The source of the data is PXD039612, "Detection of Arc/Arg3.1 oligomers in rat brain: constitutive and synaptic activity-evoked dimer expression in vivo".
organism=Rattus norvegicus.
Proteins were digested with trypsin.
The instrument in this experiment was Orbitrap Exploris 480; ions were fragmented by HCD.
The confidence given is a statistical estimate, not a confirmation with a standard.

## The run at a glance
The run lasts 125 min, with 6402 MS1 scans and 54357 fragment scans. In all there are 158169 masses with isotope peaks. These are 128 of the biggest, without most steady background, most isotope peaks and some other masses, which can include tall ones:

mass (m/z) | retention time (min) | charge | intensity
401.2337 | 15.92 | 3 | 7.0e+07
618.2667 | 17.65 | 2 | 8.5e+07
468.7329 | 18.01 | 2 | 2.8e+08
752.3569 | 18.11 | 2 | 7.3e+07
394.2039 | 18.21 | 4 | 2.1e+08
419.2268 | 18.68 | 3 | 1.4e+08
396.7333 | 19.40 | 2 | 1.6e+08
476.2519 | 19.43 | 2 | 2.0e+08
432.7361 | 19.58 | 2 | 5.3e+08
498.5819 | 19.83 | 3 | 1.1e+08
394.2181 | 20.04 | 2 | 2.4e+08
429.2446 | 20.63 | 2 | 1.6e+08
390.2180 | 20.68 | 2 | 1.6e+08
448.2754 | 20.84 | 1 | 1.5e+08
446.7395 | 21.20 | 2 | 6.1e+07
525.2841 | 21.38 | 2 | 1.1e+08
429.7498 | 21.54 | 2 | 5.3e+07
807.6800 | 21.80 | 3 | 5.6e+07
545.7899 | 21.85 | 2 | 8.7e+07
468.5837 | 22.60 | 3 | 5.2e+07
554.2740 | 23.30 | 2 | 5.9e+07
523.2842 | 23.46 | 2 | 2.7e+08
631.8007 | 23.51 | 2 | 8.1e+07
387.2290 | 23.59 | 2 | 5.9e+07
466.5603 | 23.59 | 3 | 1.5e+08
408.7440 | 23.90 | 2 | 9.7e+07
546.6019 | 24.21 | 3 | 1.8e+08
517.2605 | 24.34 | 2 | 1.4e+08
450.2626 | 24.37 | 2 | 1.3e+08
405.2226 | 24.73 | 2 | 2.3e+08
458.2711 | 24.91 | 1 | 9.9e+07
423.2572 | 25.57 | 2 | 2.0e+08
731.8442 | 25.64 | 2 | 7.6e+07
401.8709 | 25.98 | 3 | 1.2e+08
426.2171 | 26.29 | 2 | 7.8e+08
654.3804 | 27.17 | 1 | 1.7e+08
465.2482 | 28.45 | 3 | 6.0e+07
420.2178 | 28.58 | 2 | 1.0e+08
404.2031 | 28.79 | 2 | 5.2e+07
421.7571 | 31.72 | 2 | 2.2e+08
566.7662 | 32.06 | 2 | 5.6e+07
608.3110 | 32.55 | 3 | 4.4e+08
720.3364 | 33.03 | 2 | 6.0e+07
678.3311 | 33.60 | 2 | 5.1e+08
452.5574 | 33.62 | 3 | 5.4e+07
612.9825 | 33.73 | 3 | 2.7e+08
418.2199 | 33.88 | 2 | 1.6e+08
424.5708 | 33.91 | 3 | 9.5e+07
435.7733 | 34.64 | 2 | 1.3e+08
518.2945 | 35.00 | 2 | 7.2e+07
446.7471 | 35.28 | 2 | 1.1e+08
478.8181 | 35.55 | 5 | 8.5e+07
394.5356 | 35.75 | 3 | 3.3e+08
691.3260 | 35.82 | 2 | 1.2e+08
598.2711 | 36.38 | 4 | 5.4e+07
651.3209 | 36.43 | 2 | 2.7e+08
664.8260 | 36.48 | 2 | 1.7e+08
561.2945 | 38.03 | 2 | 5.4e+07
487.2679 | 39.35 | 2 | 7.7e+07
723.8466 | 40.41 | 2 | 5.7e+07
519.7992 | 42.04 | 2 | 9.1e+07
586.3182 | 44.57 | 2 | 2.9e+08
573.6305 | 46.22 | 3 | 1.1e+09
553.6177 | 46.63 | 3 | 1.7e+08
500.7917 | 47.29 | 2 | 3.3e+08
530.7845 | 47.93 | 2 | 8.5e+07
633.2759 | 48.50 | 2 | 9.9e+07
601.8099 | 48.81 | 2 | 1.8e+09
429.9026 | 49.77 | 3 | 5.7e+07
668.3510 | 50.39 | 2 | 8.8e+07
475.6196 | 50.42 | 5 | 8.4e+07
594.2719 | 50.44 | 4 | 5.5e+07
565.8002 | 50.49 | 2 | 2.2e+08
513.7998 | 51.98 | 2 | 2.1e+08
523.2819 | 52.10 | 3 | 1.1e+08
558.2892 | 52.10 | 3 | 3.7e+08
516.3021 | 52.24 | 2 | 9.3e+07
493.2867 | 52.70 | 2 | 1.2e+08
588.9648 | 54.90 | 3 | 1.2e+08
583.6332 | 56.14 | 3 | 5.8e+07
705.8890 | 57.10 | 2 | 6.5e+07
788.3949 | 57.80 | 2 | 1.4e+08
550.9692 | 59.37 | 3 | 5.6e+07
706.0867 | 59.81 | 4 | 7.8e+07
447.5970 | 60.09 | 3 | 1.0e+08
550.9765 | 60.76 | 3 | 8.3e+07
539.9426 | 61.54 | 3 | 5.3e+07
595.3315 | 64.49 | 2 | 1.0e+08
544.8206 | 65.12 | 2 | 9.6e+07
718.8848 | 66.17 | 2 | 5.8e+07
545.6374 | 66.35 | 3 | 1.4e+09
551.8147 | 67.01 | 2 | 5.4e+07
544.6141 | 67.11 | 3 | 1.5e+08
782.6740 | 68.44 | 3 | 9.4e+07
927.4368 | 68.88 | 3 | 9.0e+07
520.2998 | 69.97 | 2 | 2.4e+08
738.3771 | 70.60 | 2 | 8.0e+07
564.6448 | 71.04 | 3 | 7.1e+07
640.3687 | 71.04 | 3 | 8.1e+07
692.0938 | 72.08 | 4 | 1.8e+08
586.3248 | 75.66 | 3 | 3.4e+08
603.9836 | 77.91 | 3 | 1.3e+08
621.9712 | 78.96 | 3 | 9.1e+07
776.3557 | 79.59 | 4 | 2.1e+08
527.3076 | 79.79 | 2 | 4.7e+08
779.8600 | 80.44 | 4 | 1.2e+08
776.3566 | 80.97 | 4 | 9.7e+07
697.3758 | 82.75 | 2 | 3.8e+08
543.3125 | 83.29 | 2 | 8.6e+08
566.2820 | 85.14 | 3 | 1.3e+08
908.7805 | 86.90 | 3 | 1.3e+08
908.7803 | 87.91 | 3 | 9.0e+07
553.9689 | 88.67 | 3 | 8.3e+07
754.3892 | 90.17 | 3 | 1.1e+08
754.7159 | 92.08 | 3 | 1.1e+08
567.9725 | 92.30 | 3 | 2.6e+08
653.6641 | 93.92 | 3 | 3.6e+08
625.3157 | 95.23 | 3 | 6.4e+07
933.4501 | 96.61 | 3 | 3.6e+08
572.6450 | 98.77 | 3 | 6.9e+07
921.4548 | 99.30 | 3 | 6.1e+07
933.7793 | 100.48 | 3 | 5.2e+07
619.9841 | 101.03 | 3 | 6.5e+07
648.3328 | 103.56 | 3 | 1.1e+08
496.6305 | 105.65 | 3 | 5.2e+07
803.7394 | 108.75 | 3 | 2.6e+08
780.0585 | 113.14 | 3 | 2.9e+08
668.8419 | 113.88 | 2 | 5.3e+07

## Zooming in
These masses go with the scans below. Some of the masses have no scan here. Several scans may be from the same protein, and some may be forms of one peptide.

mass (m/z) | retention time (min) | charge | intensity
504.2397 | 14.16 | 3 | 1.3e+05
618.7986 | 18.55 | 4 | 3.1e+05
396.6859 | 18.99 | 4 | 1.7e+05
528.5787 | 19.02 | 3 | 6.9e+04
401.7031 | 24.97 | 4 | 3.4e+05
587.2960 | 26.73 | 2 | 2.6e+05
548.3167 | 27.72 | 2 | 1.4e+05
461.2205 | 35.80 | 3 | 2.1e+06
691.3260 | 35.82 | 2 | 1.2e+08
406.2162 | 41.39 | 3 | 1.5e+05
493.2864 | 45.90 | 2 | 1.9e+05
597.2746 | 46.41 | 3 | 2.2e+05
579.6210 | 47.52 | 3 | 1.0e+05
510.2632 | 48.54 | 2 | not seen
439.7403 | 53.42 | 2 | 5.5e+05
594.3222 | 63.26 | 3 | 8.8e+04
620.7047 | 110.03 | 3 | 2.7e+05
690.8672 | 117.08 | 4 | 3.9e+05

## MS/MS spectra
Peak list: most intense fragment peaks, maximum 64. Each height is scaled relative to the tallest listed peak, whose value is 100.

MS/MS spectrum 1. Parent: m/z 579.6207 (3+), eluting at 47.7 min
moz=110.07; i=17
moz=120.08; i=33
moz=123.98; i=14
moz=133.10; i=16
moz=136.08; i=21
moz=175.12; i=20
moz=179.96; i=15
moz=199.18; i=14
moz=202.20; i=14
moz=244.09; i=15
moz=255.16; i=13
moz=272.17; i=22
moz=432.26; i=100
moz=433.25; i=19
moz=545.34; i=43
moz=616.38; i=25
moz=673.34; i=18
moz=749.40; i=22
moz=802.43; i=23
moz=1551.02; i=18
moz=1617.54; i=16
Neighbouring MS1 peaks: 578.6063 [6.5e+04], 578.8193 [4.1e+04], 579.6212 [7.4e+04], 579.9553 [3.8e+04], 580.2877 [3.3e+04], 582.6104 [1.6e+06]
First choice: LVENM[+15.9949]SSGTADALGLSR
Confidence in the match: 90%
Peaks accounted for: {"y1+ +R": 175.12, "y4+ +GLS": 432.26, "y5+ +L": 545.34, "y6+ +A": 616.38, "y8+ +AD": 802.43, "EN internal": 244.09}

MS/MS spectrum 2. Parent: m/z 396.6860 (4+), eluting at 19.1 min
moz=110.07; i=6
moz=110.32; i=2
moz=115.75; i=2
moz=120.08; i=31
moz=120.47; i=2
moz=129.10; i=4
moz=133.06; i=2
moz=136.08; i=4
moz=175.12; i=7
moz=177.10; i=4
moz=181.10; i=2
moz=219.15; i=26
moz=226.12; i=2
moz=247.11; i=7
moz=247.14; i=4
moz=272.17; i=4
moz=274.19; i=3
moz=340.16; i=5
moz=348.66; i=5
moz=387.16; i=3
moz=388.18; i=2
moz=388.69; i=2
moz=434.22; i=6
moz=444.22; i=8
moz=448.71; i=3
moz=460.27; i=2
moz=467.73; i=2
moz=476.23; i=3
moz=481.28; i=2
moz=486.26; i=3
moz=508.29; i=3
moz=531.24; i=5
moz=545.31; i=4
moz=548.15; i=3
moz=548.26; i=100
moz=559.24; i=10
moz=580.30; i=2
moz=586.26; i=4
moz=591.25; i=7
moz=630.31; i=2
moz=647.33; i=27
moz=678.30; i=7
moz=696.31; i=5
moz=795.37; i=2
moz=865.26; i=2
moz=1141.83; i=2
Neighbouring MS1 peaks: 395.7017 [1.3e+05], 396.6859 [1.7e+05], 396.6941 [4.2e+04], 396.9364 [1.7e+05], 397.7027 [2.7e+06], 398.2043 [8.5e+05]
First choice: GFRDDPTVHDGPDR
Confidence in the match: 99%
Peaks accounted for: {"y1+ +R": 175.12, "y4+ +GPD": 444.22, "y6+ +HD": 696.31, "y6++": 348.66, "y7+ +V": 795.37, "b4+": 476.23, "b5+ +D": 591.25, "a2+": 177.10, "imm(H)": 110.07, "imm(F)": 120.08}

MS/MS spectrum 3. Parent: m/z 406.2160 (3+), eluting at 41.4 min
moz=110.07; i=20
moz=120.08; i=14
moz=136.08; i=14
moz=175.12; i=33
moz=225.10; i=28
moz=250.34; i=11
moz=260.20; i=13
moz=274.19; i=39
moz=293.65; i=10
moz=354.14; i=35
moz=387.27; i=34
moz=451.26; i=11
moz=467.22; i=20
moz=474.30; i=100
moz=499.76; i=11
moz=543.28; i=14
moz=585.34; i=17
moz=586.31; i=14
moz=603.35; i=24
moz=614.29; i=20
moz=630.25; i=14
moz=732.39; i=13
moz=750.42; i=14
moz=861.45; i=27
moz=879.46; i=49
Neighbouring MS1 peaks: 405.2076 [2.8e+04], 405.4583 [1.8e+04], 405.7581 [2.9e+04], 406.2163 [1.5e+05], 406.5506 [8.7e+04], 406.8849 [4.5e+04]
First choice: LSHEFESLVR
Confidence in the match: 99%
Peaks accounted for: {"y1+ +R": 175.12, "y2+ +V": 274.19, "y3+ +L": 387.27, "y4+ +S": 474.30, "y5+ +E": 603.35, "y7+ +EF": 879.46, "b4+": 467.22, "b5+ +F": 614.29, "y5-H2O+": 585.34, "y5-NH3+": 586.31, "y7-H2O+": 861.45, "SH internal": 225.10, "SHE internal": 354.14, "imm(H)": 110.07, "imm(F)": 120.08}

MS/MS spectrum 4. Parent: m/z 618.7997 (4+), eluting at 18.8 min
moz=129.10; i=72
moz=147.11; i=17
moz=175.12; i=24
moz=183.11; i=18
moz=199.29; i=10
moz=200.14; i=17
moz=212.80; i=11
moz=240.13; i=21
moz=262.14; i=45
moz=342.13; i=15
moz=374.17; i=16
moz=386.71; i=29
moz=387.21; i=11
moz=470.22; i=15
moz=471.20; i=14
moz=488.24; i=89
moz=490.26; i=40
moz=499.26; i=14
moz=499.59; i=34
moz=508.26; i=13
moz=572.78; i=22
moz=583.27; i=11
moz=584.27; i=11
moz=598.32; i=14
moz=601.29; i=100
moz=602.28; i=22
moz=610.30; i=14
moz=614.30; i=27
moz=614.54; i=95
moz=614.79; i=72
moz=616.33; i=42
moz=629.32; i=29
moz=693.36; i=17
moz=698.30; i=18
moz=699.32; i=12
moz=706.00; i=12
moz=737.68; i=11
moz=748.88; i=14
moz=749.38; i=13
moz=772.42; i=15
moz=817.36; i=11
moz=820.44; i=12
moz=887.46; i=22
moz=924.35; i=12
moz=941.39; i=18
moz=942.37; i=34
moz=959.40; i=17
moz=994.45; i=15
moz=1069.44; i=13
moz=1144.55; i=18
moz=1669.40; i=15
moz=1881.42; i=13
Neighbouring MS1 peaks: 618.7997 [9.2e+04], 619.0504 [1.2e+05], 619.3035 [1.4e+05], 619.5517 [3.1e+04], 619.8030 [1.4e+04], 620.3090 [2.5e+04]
First choice: not identified

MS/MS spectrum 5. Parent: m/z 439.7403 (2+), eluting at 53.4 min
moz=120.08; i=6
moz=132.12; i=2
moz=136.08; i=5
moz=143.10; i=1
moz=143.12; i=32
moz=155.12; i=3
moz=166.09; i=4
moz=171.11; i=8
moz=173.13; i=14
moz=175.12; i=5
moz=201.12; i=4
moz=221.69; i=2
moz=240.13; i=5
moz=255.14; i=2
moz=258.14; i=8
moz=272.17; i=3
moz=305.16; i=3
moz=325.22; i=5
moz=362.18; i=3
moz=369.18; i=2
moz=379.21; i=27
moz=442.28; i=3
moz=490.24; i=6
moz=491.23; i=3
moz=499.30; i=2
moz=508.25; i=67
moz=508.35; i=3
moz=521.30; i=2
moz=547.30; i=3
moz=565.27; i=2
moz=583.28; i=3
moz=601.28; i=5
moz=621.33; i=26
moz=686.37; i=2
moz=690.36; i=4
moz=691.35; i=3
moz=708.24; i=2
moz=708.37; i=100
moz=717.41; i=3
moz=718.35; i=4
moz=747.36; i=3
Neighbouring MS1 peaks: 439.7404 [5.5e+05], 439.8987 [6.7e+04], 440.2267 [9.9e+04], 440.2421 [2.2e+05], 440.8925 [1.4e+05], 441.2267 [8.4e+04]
First choice: GLSIEGFR
Confidence in the match: 99%
Peaks accounted for: {"y1+ +R": 175.12, "y3+ +GF": 379.21, "y4+ +E": 508.25, "y5+ +I": 621.33, "y6+ +S": 708.37, "b2+ +GL": 171.11, "b3+ +S": 258.14, "y2-NH3+": 305.16, "y3-NH3+": 362.18, "y4-H2O+": 490.24, "y4-NH3+": 491.23, "y6-H2O+": 690.36, "y6-NH3+": 691.35, "b3-H2O+": 240.13, "a2+": 143.12, "LS-CO internal": 173.13, "LS internal": 201.12, "imm(F)": 120.08}

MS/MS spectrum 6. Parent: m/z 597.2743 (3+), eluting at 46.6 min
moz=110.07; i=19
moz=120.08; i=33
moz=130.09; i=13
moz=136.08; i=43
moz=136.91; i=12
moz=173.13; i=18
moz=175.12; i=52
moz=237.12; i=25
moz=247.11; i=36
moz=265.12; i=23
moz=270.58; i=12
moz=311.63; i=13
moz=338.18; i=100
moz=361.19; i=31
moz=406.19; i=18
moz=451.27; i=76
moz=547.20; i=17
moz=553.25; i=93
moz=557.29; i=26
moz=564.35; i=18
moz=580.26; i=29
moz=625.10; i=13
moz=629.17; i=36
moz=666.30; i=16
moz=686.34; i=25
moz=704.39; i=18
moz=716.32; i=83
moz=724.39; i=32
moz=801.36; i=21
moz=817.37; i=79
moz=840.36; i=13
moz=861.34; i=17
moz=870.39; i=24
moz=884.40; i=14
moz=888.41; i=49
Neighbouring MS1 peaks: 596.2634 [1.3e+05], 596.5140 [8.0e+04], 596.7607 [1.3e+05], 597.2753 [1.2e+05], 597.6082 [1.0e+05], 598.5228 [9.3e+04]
First choice: [+57.0215]-TSLPTEDTATYFC[+57.0215]AR
Confidence in the match: 55%
Lower-ranked matches: TSLPTED[+57.0215]TATYFC[+57.0215]AR (5%); TSLPTE[+57.0215]DTATYFC[+57.0215]AR (5%)
Same sequence; the site is what is uncertain.
Peaks accounted for (first sequence): {"y1+ +R": 175.12, "y3+ +C[+57.0215]A": 406.19, "y4+ +F": 553.25, "y5+ +Y": 716.32, "y6+ +T": 817.37, "y7+ +A": 888.41, "b5+": 557.29, "b6+ +E": 686.34, "b7+ +D": 801.36, "y7-H2O+": 870.39, "b8-H2O+": 884.40, "TY-CO internal": 237.12, "TY-H2O internal": 247.11, "TY internal": 265.12, "imm(F)": 120.08, "imm(Y)": 136.08}

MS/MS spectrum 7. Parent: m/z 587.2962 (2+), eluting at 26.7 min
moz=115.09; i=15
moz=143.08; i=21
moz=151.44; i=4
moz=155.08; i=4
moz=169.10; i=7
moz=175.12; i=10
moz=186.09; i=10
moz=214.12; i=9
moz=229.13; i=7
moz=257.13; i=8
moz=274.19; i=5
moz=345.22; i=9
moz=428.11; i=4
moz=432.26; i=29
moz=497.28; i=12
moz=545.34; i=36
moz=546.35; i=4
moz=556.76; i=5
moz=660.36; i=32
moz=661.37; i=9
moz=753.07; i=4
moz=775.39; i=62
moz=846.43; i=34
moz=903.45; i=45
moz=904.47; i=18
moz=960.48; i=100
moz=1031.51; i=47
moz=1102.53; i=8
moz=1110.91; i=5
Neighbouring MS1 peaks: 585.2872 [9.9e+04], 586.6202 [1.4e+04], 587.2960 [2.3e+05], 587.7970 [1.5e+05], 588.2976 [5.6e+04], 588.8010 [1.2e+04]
First choice: AAAGGADDLSAVR
Confidence in the match: 99%
Peaks accounted for: {"y1+ +R": 175.12, "y2+ +V": 274.19, "y3+ +A": 345.22, "y4+ +S": 432.26, "y5+ +L": 545.34, "y6+ +D": 660.36, "y7+ +D": 775.39, "y8+ +A": 846.43, "y9+ +G": 903.45, "y10+ +G": 960.48, "y11+ +A": 1031.51, "y12+ +A": 1102.53, "b2+ +AA": 143.08, "b3+ +A": 214.12, "a2+": 115.09, "AGG internal": 186.09, "AAGG internal": 257.13}

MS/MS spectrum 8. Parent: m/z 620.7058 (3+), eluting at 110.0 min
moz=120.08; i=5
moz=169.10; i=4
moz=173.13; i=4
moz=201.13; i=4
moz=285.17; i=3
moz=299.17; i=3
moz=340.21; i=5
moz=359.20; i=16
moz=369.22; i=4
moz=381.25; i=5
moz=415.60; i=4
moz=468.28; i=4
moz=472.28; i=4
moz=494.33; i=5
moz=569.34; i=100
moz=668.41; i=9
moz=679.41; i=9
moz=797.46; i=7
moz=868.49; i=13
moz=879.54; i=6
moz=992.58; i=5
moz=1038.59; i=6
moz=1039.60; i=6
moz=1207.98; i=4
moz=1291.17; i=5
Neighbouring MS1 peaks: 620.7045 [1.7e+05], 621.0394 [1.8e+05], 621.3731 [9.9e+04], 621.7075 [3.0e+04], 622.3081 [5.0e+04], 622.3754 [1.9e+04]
First choice: LSPAVLLQGLAEVPIPSR
Confidence in the match: 99%
Peaks accounted for: {"y3+ +PSR": 359.20, "y5+ +PI": 569.34, "y5++": 285.17, "y6+ +V": 668.41, "y7+ +E": 797.46, "y8+ +A": 868.49, "y10+ +GL": 1038.59, "b2+ +LS": 201.13, "b5+ +PAV": 468.28, "b9+": 879.54, "a2+": 173.13, "PA internal": 169.10, "LQG internal": 299.17, "PAVL internal": 381.25, "PAVLL internal": 494.33, "y10+ M+1": 1039.60}

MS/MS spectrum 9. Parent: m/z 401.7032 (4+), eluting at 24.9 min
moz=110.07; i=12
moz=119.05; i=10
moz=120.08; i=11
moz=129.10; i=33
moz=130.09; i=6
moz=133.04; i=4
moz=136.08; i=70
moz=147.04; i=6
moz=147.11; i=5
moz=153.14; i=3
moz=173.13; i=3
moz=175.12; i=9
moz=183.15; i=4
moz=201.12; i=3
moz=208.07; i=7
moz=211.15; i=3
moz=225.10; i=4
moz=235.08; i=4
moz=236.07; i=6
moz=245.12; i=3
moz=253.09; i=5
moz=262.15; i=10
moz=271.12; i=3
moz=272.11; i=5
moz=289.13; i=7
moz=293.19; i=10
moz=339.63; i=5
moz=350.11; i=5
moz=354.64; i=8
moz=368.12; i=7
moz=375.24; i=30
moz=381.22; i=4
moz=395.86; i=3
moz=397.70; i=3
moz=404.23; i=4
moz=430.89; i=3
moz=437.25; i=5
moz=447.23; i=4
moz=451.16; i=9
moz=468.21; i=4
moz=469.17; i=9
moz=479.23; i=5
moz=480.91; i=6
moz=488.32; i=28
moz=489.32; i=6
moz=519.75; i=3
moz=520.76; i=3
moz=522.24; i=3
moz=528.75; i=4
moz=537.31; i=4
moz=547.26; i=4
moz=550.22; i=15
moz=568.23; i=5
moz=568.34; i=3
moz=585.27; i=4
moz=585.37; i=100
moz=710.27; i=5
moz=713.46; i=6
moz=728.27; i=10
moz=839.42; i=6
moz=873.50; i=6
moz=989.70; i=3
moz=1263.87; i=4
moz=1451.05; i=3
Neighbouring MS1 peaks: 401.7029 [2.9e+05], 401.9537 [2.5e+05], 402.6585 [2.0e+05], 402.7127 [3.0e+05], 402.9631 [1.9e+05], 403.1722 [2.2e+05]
First choice: YDDHTVC[+57.0215]KPLISR
Confidence in the match: 99%
Peaks accounted for: {"y1+ +R": 175.12, "y2+ +S": 262.15, "y3+ +I": 375.24, "y4+ +L": 488.32, "y5+ +P": 585.37, "y5++": 293.19, "y6+ +K": 713.46, "y7+ +C[+57.0215]": 873.50, "y7++": 437.25, "y9++ +TV": 537.31, "y10+++ +H": 404.23, "y12+++ +DD": 480.91, "y2-NH3+": 245.12, "y5-NH3+": 568.34, "b9-NH3++": 550.22, "PL-CO internal": 183.15, "TV internal": 201.12, "PL internal": 211.15, "DH-CO internal": 225.10, "DH internal": 253.09, "C[+57.0215]K internal": 289.13, "DDH internal": 368.12, "DDHT internal": 469.17, "imm(H)": 110.07, "imm(C(cam))": 133.04, "imm(Y)": 136.08}

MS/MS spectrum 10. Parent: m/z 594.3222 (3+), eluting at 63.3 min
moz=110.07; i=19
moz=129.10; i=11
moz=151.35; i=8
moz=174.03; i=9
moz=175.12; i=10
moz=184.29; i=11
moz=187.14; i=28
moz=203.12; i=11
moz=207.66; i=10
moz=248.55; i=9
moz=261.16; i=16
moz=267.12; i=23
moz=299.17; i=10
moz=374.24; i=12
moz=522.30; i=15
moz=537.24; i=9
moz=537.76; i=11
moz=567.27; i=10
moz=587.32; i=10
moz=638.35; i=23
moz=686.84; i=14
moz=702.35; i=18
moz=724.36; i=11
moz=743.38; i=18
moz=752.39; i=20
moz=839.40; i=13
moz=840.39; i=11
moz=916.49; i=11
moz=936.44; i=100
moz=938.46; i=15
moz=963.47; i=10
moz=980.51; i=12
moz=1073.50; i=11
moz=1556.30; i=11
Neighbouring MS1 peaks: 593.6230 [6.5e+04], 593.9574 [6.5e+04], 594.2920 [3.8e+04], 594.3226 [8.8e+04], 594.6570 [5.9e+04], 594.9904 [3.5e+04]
First choice: TIKPM[+15.9949]LTDLNTYLNK
Confidence in the match: 99%
Peaks accounted for: {"y2+ +NK": 261.16, "y3+ +L": 374.24, "y5+ +TY": 638.35, "y6+ +N": 752.39, "y8+ +DL": 980.51, "b5+": 587.32, "b8+ +LTD": 916.49, "y1-H2O+": 129.10, "y8-NH3+": 963.47, "a2+": 187.14}
Apparently also in the isolation window: M[+15.9949]FLGIQHPDSDISFR [z=3] - y1+ 175.12, y4+ 522.30, y6+ 724.36, y8+ 936.44, y9+ 1073.50

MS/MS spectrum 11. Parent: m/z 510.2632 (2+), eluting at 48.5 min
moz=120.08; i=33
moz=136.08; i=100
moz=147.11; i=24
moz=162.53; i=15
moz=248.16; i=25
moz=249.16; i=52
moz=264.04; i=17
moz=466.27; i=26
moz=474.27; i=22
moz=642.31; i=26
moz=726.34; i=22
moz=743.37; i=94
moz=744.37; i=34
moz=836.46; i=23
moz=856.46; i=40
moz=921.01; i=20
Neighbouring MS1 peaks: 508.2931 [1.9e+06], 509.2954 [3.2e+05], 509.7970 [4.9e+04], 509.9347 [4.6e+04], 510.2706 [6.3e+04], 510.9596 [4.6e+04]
First choice: YLNYFATK
Confidence in the match: 90%
Peaks accounted for: {"y1+ +K": 147.11, "y2+ +T": 248.16, "y4+ +FA": 466.27, "y6+ +NY": 743.37, "y7+ +L": 856.46, "y6-NH3+": 726.34, "a2+": 249.16, "imm(F)": 120.08, "imm(Y)": 136.08}

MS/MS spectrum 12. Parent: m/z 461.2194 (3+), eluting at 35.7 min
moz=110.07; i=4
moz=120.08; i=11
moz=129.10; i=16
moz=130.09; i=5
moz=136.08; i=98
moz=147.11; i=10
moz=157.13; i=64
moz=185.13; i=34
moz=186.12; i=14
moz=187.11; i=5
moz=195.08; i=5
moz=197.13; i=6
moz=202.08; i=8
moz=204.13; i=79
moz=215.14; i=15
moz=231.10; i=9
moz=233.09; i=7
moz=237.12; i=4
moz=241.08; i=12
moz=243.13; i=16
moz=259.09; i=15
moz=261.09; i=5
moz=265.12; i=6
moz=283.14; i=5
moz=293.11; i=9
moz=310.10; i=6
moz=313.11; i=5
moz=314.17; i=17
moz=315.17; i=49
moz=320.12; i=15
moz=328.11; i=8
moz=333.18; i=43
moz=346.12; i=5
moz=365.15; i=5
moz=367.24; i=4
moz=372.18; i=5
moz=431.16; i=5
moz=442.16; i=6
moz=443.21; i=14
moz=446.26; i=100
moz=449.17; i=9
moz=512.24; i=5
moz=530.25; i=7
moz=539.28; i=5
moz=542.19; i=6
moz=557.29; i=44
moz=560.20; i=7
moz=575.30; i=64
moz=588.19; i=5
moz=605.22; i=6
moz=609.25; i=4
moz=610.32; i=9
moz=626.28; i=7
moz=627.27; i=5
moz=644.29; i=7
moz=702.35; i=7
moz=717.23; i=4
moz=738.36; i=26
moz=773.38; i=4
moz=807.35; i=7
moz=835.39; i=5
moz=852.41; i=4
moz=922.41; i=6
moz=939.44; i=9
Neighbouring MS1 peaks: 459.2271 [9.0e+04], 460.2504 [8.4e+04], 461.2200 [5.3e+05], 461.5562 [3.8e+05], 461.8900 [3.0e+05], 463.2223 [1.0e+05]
First choice: ALEESNYELEGK
Confidence in the match: 99%
Peaks accounted for: {"y1+ +K": 147.11, "y2+ +G": 204.13, "y3+ +E": 333.18, "y4+ +L": 446.26, "y5+ +E": 575.30, "y6+ +Y": 738.36, "y7+ +N": 852.41, "y8+ +S": 939.44, "b2+ +AL": 185.13, "b3+ +E": 314.17, "b4+ +E": 443.21, "b5+ +S": 530.25, "b6+ +N": 644.29, "b7+ +Y": 807.35, "y1-H2O+": 129.10, "y1-NH3+": 130.09, "y2-H2O+": 186.12, "y2-NH3+": 187.11, "y3-H2O+": 315.17, "y5-H2O+": 557.29, "y8-NH3+": 922.41, "b5-H2O+": 512.24, "b6-H2O+": 626.28, "a2+": 157.13, "SN internal": 202.08, "LE-CO internal": 215.14, "EE-CO internal": 231.10, "EE-H2O internal": 241.08, "LE internal": 243.13, "EE internal": 259.09, "YE-CO internal": 265.12, "YE internal": 293.11, "EES-H2O internal": 328.11, "EES internal": 346.12, "SNY internal": 365.15, "LEE internal": 372.18, "imm(Y)": 136.08}

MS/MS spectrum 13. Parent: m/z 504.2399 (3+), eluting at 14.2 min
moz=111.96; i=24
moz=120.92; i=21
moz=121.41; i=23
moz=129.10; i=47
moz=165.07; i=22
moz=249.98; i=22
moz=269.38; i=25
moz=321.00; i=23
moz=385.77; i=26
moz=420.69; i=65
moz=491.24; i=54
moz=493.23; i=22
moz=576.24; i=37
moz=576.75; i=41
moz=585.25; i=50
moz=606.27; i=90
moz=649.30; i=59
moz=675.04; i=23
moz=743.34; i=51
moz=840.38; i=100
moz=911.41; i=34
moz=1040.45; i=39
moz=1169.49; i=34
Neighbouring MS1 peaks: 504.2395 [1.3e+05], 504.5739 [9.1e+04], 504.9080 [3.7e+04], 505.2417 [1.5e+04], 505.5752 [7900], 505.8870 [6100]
First choice: VNKEEAPHDC[+57.0215]AAR[+14.0157]
Confidence in the match: 80%
Lower-ranked matches: VNKEEAPHD[+14.0157]C[+57.0215]AAR (5%)
Same sequence; the site is what is uncertain.
Peaks accounted for (first sequence): {"y4+": 491.24, "y5+ +D": 606.27, "y7+ +PH": 840.38, "y7++": 420.69, "y8+ +A": 911.41, "y9+ +E": 1040.45, "y10+ +E": 1169.49, "y10++": 585.25, "y11++ +K": 649.30, "y10-H2O++": 576.24}

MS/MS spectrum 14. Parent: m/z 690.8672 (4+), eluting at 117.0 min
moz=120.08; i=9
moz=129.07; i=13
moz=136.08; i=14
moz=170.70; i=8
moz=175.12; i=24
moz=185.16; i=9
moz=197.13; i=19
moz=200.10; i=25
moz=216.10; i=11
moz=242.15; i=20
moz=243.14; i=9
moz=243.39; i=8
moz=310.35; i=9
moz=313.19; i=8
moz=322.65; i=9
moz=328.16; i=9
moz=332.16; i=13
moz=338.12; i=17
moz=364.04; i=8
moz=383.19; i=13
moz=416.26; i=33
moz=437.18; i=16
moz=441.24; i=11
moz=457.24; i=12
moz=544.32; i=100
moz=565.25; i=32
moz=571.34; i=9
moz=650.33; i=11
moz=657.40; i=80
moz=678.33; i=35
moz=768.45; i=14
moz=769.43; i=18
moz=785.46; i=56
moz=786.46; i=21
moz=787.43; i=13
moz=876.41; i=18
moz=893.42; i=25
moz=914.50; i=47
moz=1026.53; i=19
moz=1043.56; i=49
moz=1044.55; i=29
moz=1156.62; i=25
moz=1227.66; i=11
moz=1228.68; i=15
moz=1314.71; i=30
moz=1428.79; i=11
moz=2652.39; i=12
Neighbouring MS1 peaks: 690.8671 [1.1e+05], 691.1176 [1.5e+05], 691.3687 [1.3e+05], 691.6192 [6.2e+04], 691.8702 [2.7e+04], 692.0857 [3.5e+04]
First choice: YC[+71.0371]VQLSQIQAQISALEEQLQQIR
Confidence in the match: 75%
Peaks accounted for: {"y1+ +R": 175.12, "y3+ +QI": 416.26, "y4+ +Q": 544.32, "y5+ +L": 657.40, "y6+ +Q": 785.46, "y7+ +E": 914.50, "y8+ +E": 1043.56, "y9+ +L": 1156.62, "y10+ +A": 1227.66, "y11+ +S": 1314.71, "b2+ +YC[+71.0371]": 338.12, "b3+ +V": 437.18, "b4+ +Q": 565.25, "b5+ +L": 678.33, "b7+ +SQ": 893.42, "y6-NH3+": 768.45, "y8-NH3+": 1026.53, "y13-H2O++": 769.43, "b7-NH3+": 876.41, "a5+": 650.33, "QA internal": 200.10, "SQ internal": 216.10, "QL internal": 242.15, "LE internal": 243.14, "IQA internal": 313.19, "QAQ internal": 328.16, "QIQA internal": 441.24, "QLSQ internal": 457.24, "imm(Y)": 136.08}

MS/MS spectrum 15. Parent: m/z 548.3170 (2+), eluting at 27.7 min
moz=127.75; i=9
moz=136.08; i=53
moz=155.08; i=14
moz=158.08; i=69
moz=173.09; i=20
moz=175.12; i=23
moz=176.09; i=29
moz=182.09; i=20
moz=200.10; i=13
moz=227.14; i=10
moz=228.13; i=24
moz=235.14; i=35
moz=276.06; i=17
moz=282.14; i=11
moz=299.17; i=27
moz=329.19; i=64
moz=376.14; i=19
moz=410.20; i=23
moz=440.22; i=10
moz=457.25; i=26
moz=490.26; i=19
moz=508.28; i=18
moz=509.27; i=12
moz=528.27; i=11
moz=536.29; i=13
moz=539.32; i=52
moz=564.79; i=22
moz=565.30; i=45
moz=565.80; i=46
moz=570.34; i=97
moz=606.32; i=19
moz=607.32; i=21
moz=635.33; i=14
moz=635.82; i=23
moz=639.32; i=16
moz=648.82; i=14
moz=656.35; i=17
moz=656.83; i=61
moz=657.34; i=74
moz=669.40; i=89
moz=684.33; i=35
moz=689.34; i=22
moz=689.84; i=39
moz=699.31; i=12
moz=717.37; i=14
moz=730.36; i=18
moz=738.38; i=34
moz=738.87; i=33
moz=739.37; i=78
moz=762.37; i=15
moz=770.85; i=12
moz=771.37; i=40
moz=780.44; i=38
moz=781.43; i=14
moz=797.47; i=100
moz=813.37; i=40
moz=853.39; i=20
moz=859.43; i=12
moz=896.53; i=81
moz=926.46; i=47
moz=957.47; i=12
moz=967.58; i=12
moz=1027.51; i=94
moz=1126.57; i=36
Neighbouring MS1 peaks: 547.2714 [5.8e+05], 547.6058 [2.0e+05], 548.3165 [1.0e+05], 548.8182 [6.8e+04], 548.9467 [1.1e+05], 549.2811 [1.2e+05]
First choice: QAVQVLQPGR
Confidence in the match: 99%
Peaks accounted for: {"y1+ +R": 175.12, "y3+ +PG": 329.19, "y4+ +Q": 457.25, "y5+ +L": 570.34, "y6+ +V": 669.40, "y7+ +Q": 797.47, "y8+ +V": 896.53, "y9+ +A": 967.58, "b2+ +QA": 200.10, "b3+ +V": 299.17, "y4-NH3+": 440.22, "y7-NH3+": 780.44, "b2-H2O+": 182.09, "b3-NH3+": 282.14, "b4-NH3+": 410.20, "b5-H2O+": 508.28, "b5-NH3+": 509.27, "precursor-H2O++": 539.32}

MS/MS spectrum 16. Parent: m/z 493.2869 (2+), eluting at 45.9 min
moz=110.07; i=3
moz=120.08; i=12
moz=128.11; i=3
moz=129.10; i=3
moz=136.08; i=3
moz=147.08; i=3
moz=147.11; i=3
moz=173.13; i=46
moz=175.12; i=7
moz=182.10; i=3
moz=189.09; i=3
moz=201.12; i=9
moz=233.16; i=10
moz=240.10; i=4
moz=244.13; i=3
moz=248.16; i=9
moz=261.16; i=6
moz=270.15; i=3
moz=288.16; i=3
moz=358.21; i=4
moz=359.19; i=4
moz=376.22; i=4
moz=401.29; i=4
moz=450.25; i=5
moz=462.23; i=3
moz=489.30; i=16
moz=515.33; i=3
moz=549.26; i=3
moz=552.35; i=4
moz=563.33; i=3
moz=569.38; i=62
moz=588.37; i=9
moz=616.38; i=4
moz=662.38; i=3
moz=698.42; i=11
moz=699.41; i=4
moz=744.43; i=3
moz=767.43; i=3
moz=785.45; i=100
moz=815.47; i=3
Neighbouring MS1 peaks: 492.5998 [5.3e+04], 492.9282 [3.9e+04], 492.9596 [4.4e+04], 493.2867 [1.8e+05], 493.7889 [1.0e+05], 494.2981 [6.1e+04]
First choice: SISEPALLR
Confidence in the match: 99%
Peaks accounted for: {"y1+ +R": 175.12, "y3+ +LL": 401.29, "y5+ +PA": 569.38, "y6+ +E": 698.42, "y7+ +S": 785.45, "b2+ +SI": 201.12, "b3+ +S": 288.16, "y5-NH3+": 552.35, "y7-H2O+": 767.43, "b3-H2O+": 270.15, "a2+": 173.13}
Apparently also in the isolation window: LQAHLVAQTNLLR [z=3] - b4+ 450.25, y4+ 515.33, b5+ 563.33, y5+ 616.38, y7+ 815.47

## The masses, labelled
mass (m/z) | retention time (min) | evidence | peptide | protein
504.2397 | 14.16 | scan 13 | VNKEEAPHDC[+57.0215]AAR[+14.0157] (site uncertain) | Dcp2
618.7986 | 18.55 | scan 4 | unknown | -
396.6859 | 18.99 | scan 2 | GFRDDPTVHDGPDR | Ip6k1
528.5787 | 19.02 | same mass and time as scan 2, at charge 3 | GFRDDPTVHDGPDR | Ip6k1
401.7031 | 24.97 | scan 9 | YDDHTVC[+57.0215]KPLISR | Ip6k1
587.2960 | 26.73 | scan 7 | AAAGGADDLSAVR | Fhip1b
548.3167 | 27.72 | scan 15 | QAVQVLQPGR | Fhip1b
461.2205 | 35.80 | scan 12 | ALEESNYELEGK | KRT10 of Homo sapiens (or a close relative), a contaminant
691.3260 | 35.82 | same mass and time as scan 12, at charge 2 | ALEESNYELEGK | KRT10 of Homo sapiens (or a close relative), a contaminant
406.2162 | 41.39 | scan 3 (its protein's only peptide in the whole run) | LSHEFESLVR | Ddc (rests on one peptide)
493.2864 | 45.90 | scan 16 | SISEPALLR | Fhip1b
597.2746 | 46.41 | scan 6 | [+57.0215]-TSLPTEDTATYFC[+57.0215]AR (uncertain) | -
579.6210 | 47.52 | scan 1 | LVENM[+15.9949]SSGTADALGLSR | Pick1
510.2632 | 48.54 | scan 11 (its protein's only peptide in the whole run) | YLNYFATK | Unc5c (or a close relative) (rests on one peptide)
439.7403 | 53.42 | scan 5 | GLSIEGFR | Ip6k1
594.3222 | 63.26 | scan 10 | TIKPM[+15.9949]LTDLNTYLNK | Pick1
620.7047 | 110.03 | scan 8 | LSPAVLLQGLAEVPIPSR | Slc4a10
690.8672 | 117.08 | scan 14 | YC[+71.0371]VQLSQIQAQISALEEQLQQIR (uncertain) | KRT10 of Homo sapiens (or a close relative), a contaminant, if the peptide is right

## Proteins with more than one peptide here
- Scans 1 and 10: 2 peptides of PRKCA-binding protein (Pick1, Q9EP80). These scans cover residues 125-141 and 227-241 of its 416 residues.
- Scans 2, 5 and 9: 3 peptides of Inositol hexakisphosphate kinase 1 (Ip6k1, Q9ESM0). These scans cover residues 42-54, 283-290 and 399-412 of its 433 residues.
- Scans 7, 15 and 16: 3 peptides of FHF complex subunit HOOK-interacting protein 1B (Fhip1b, Q66H54). These scans cover residues 58-70, 360-368 and 696-705 of its 791 residues.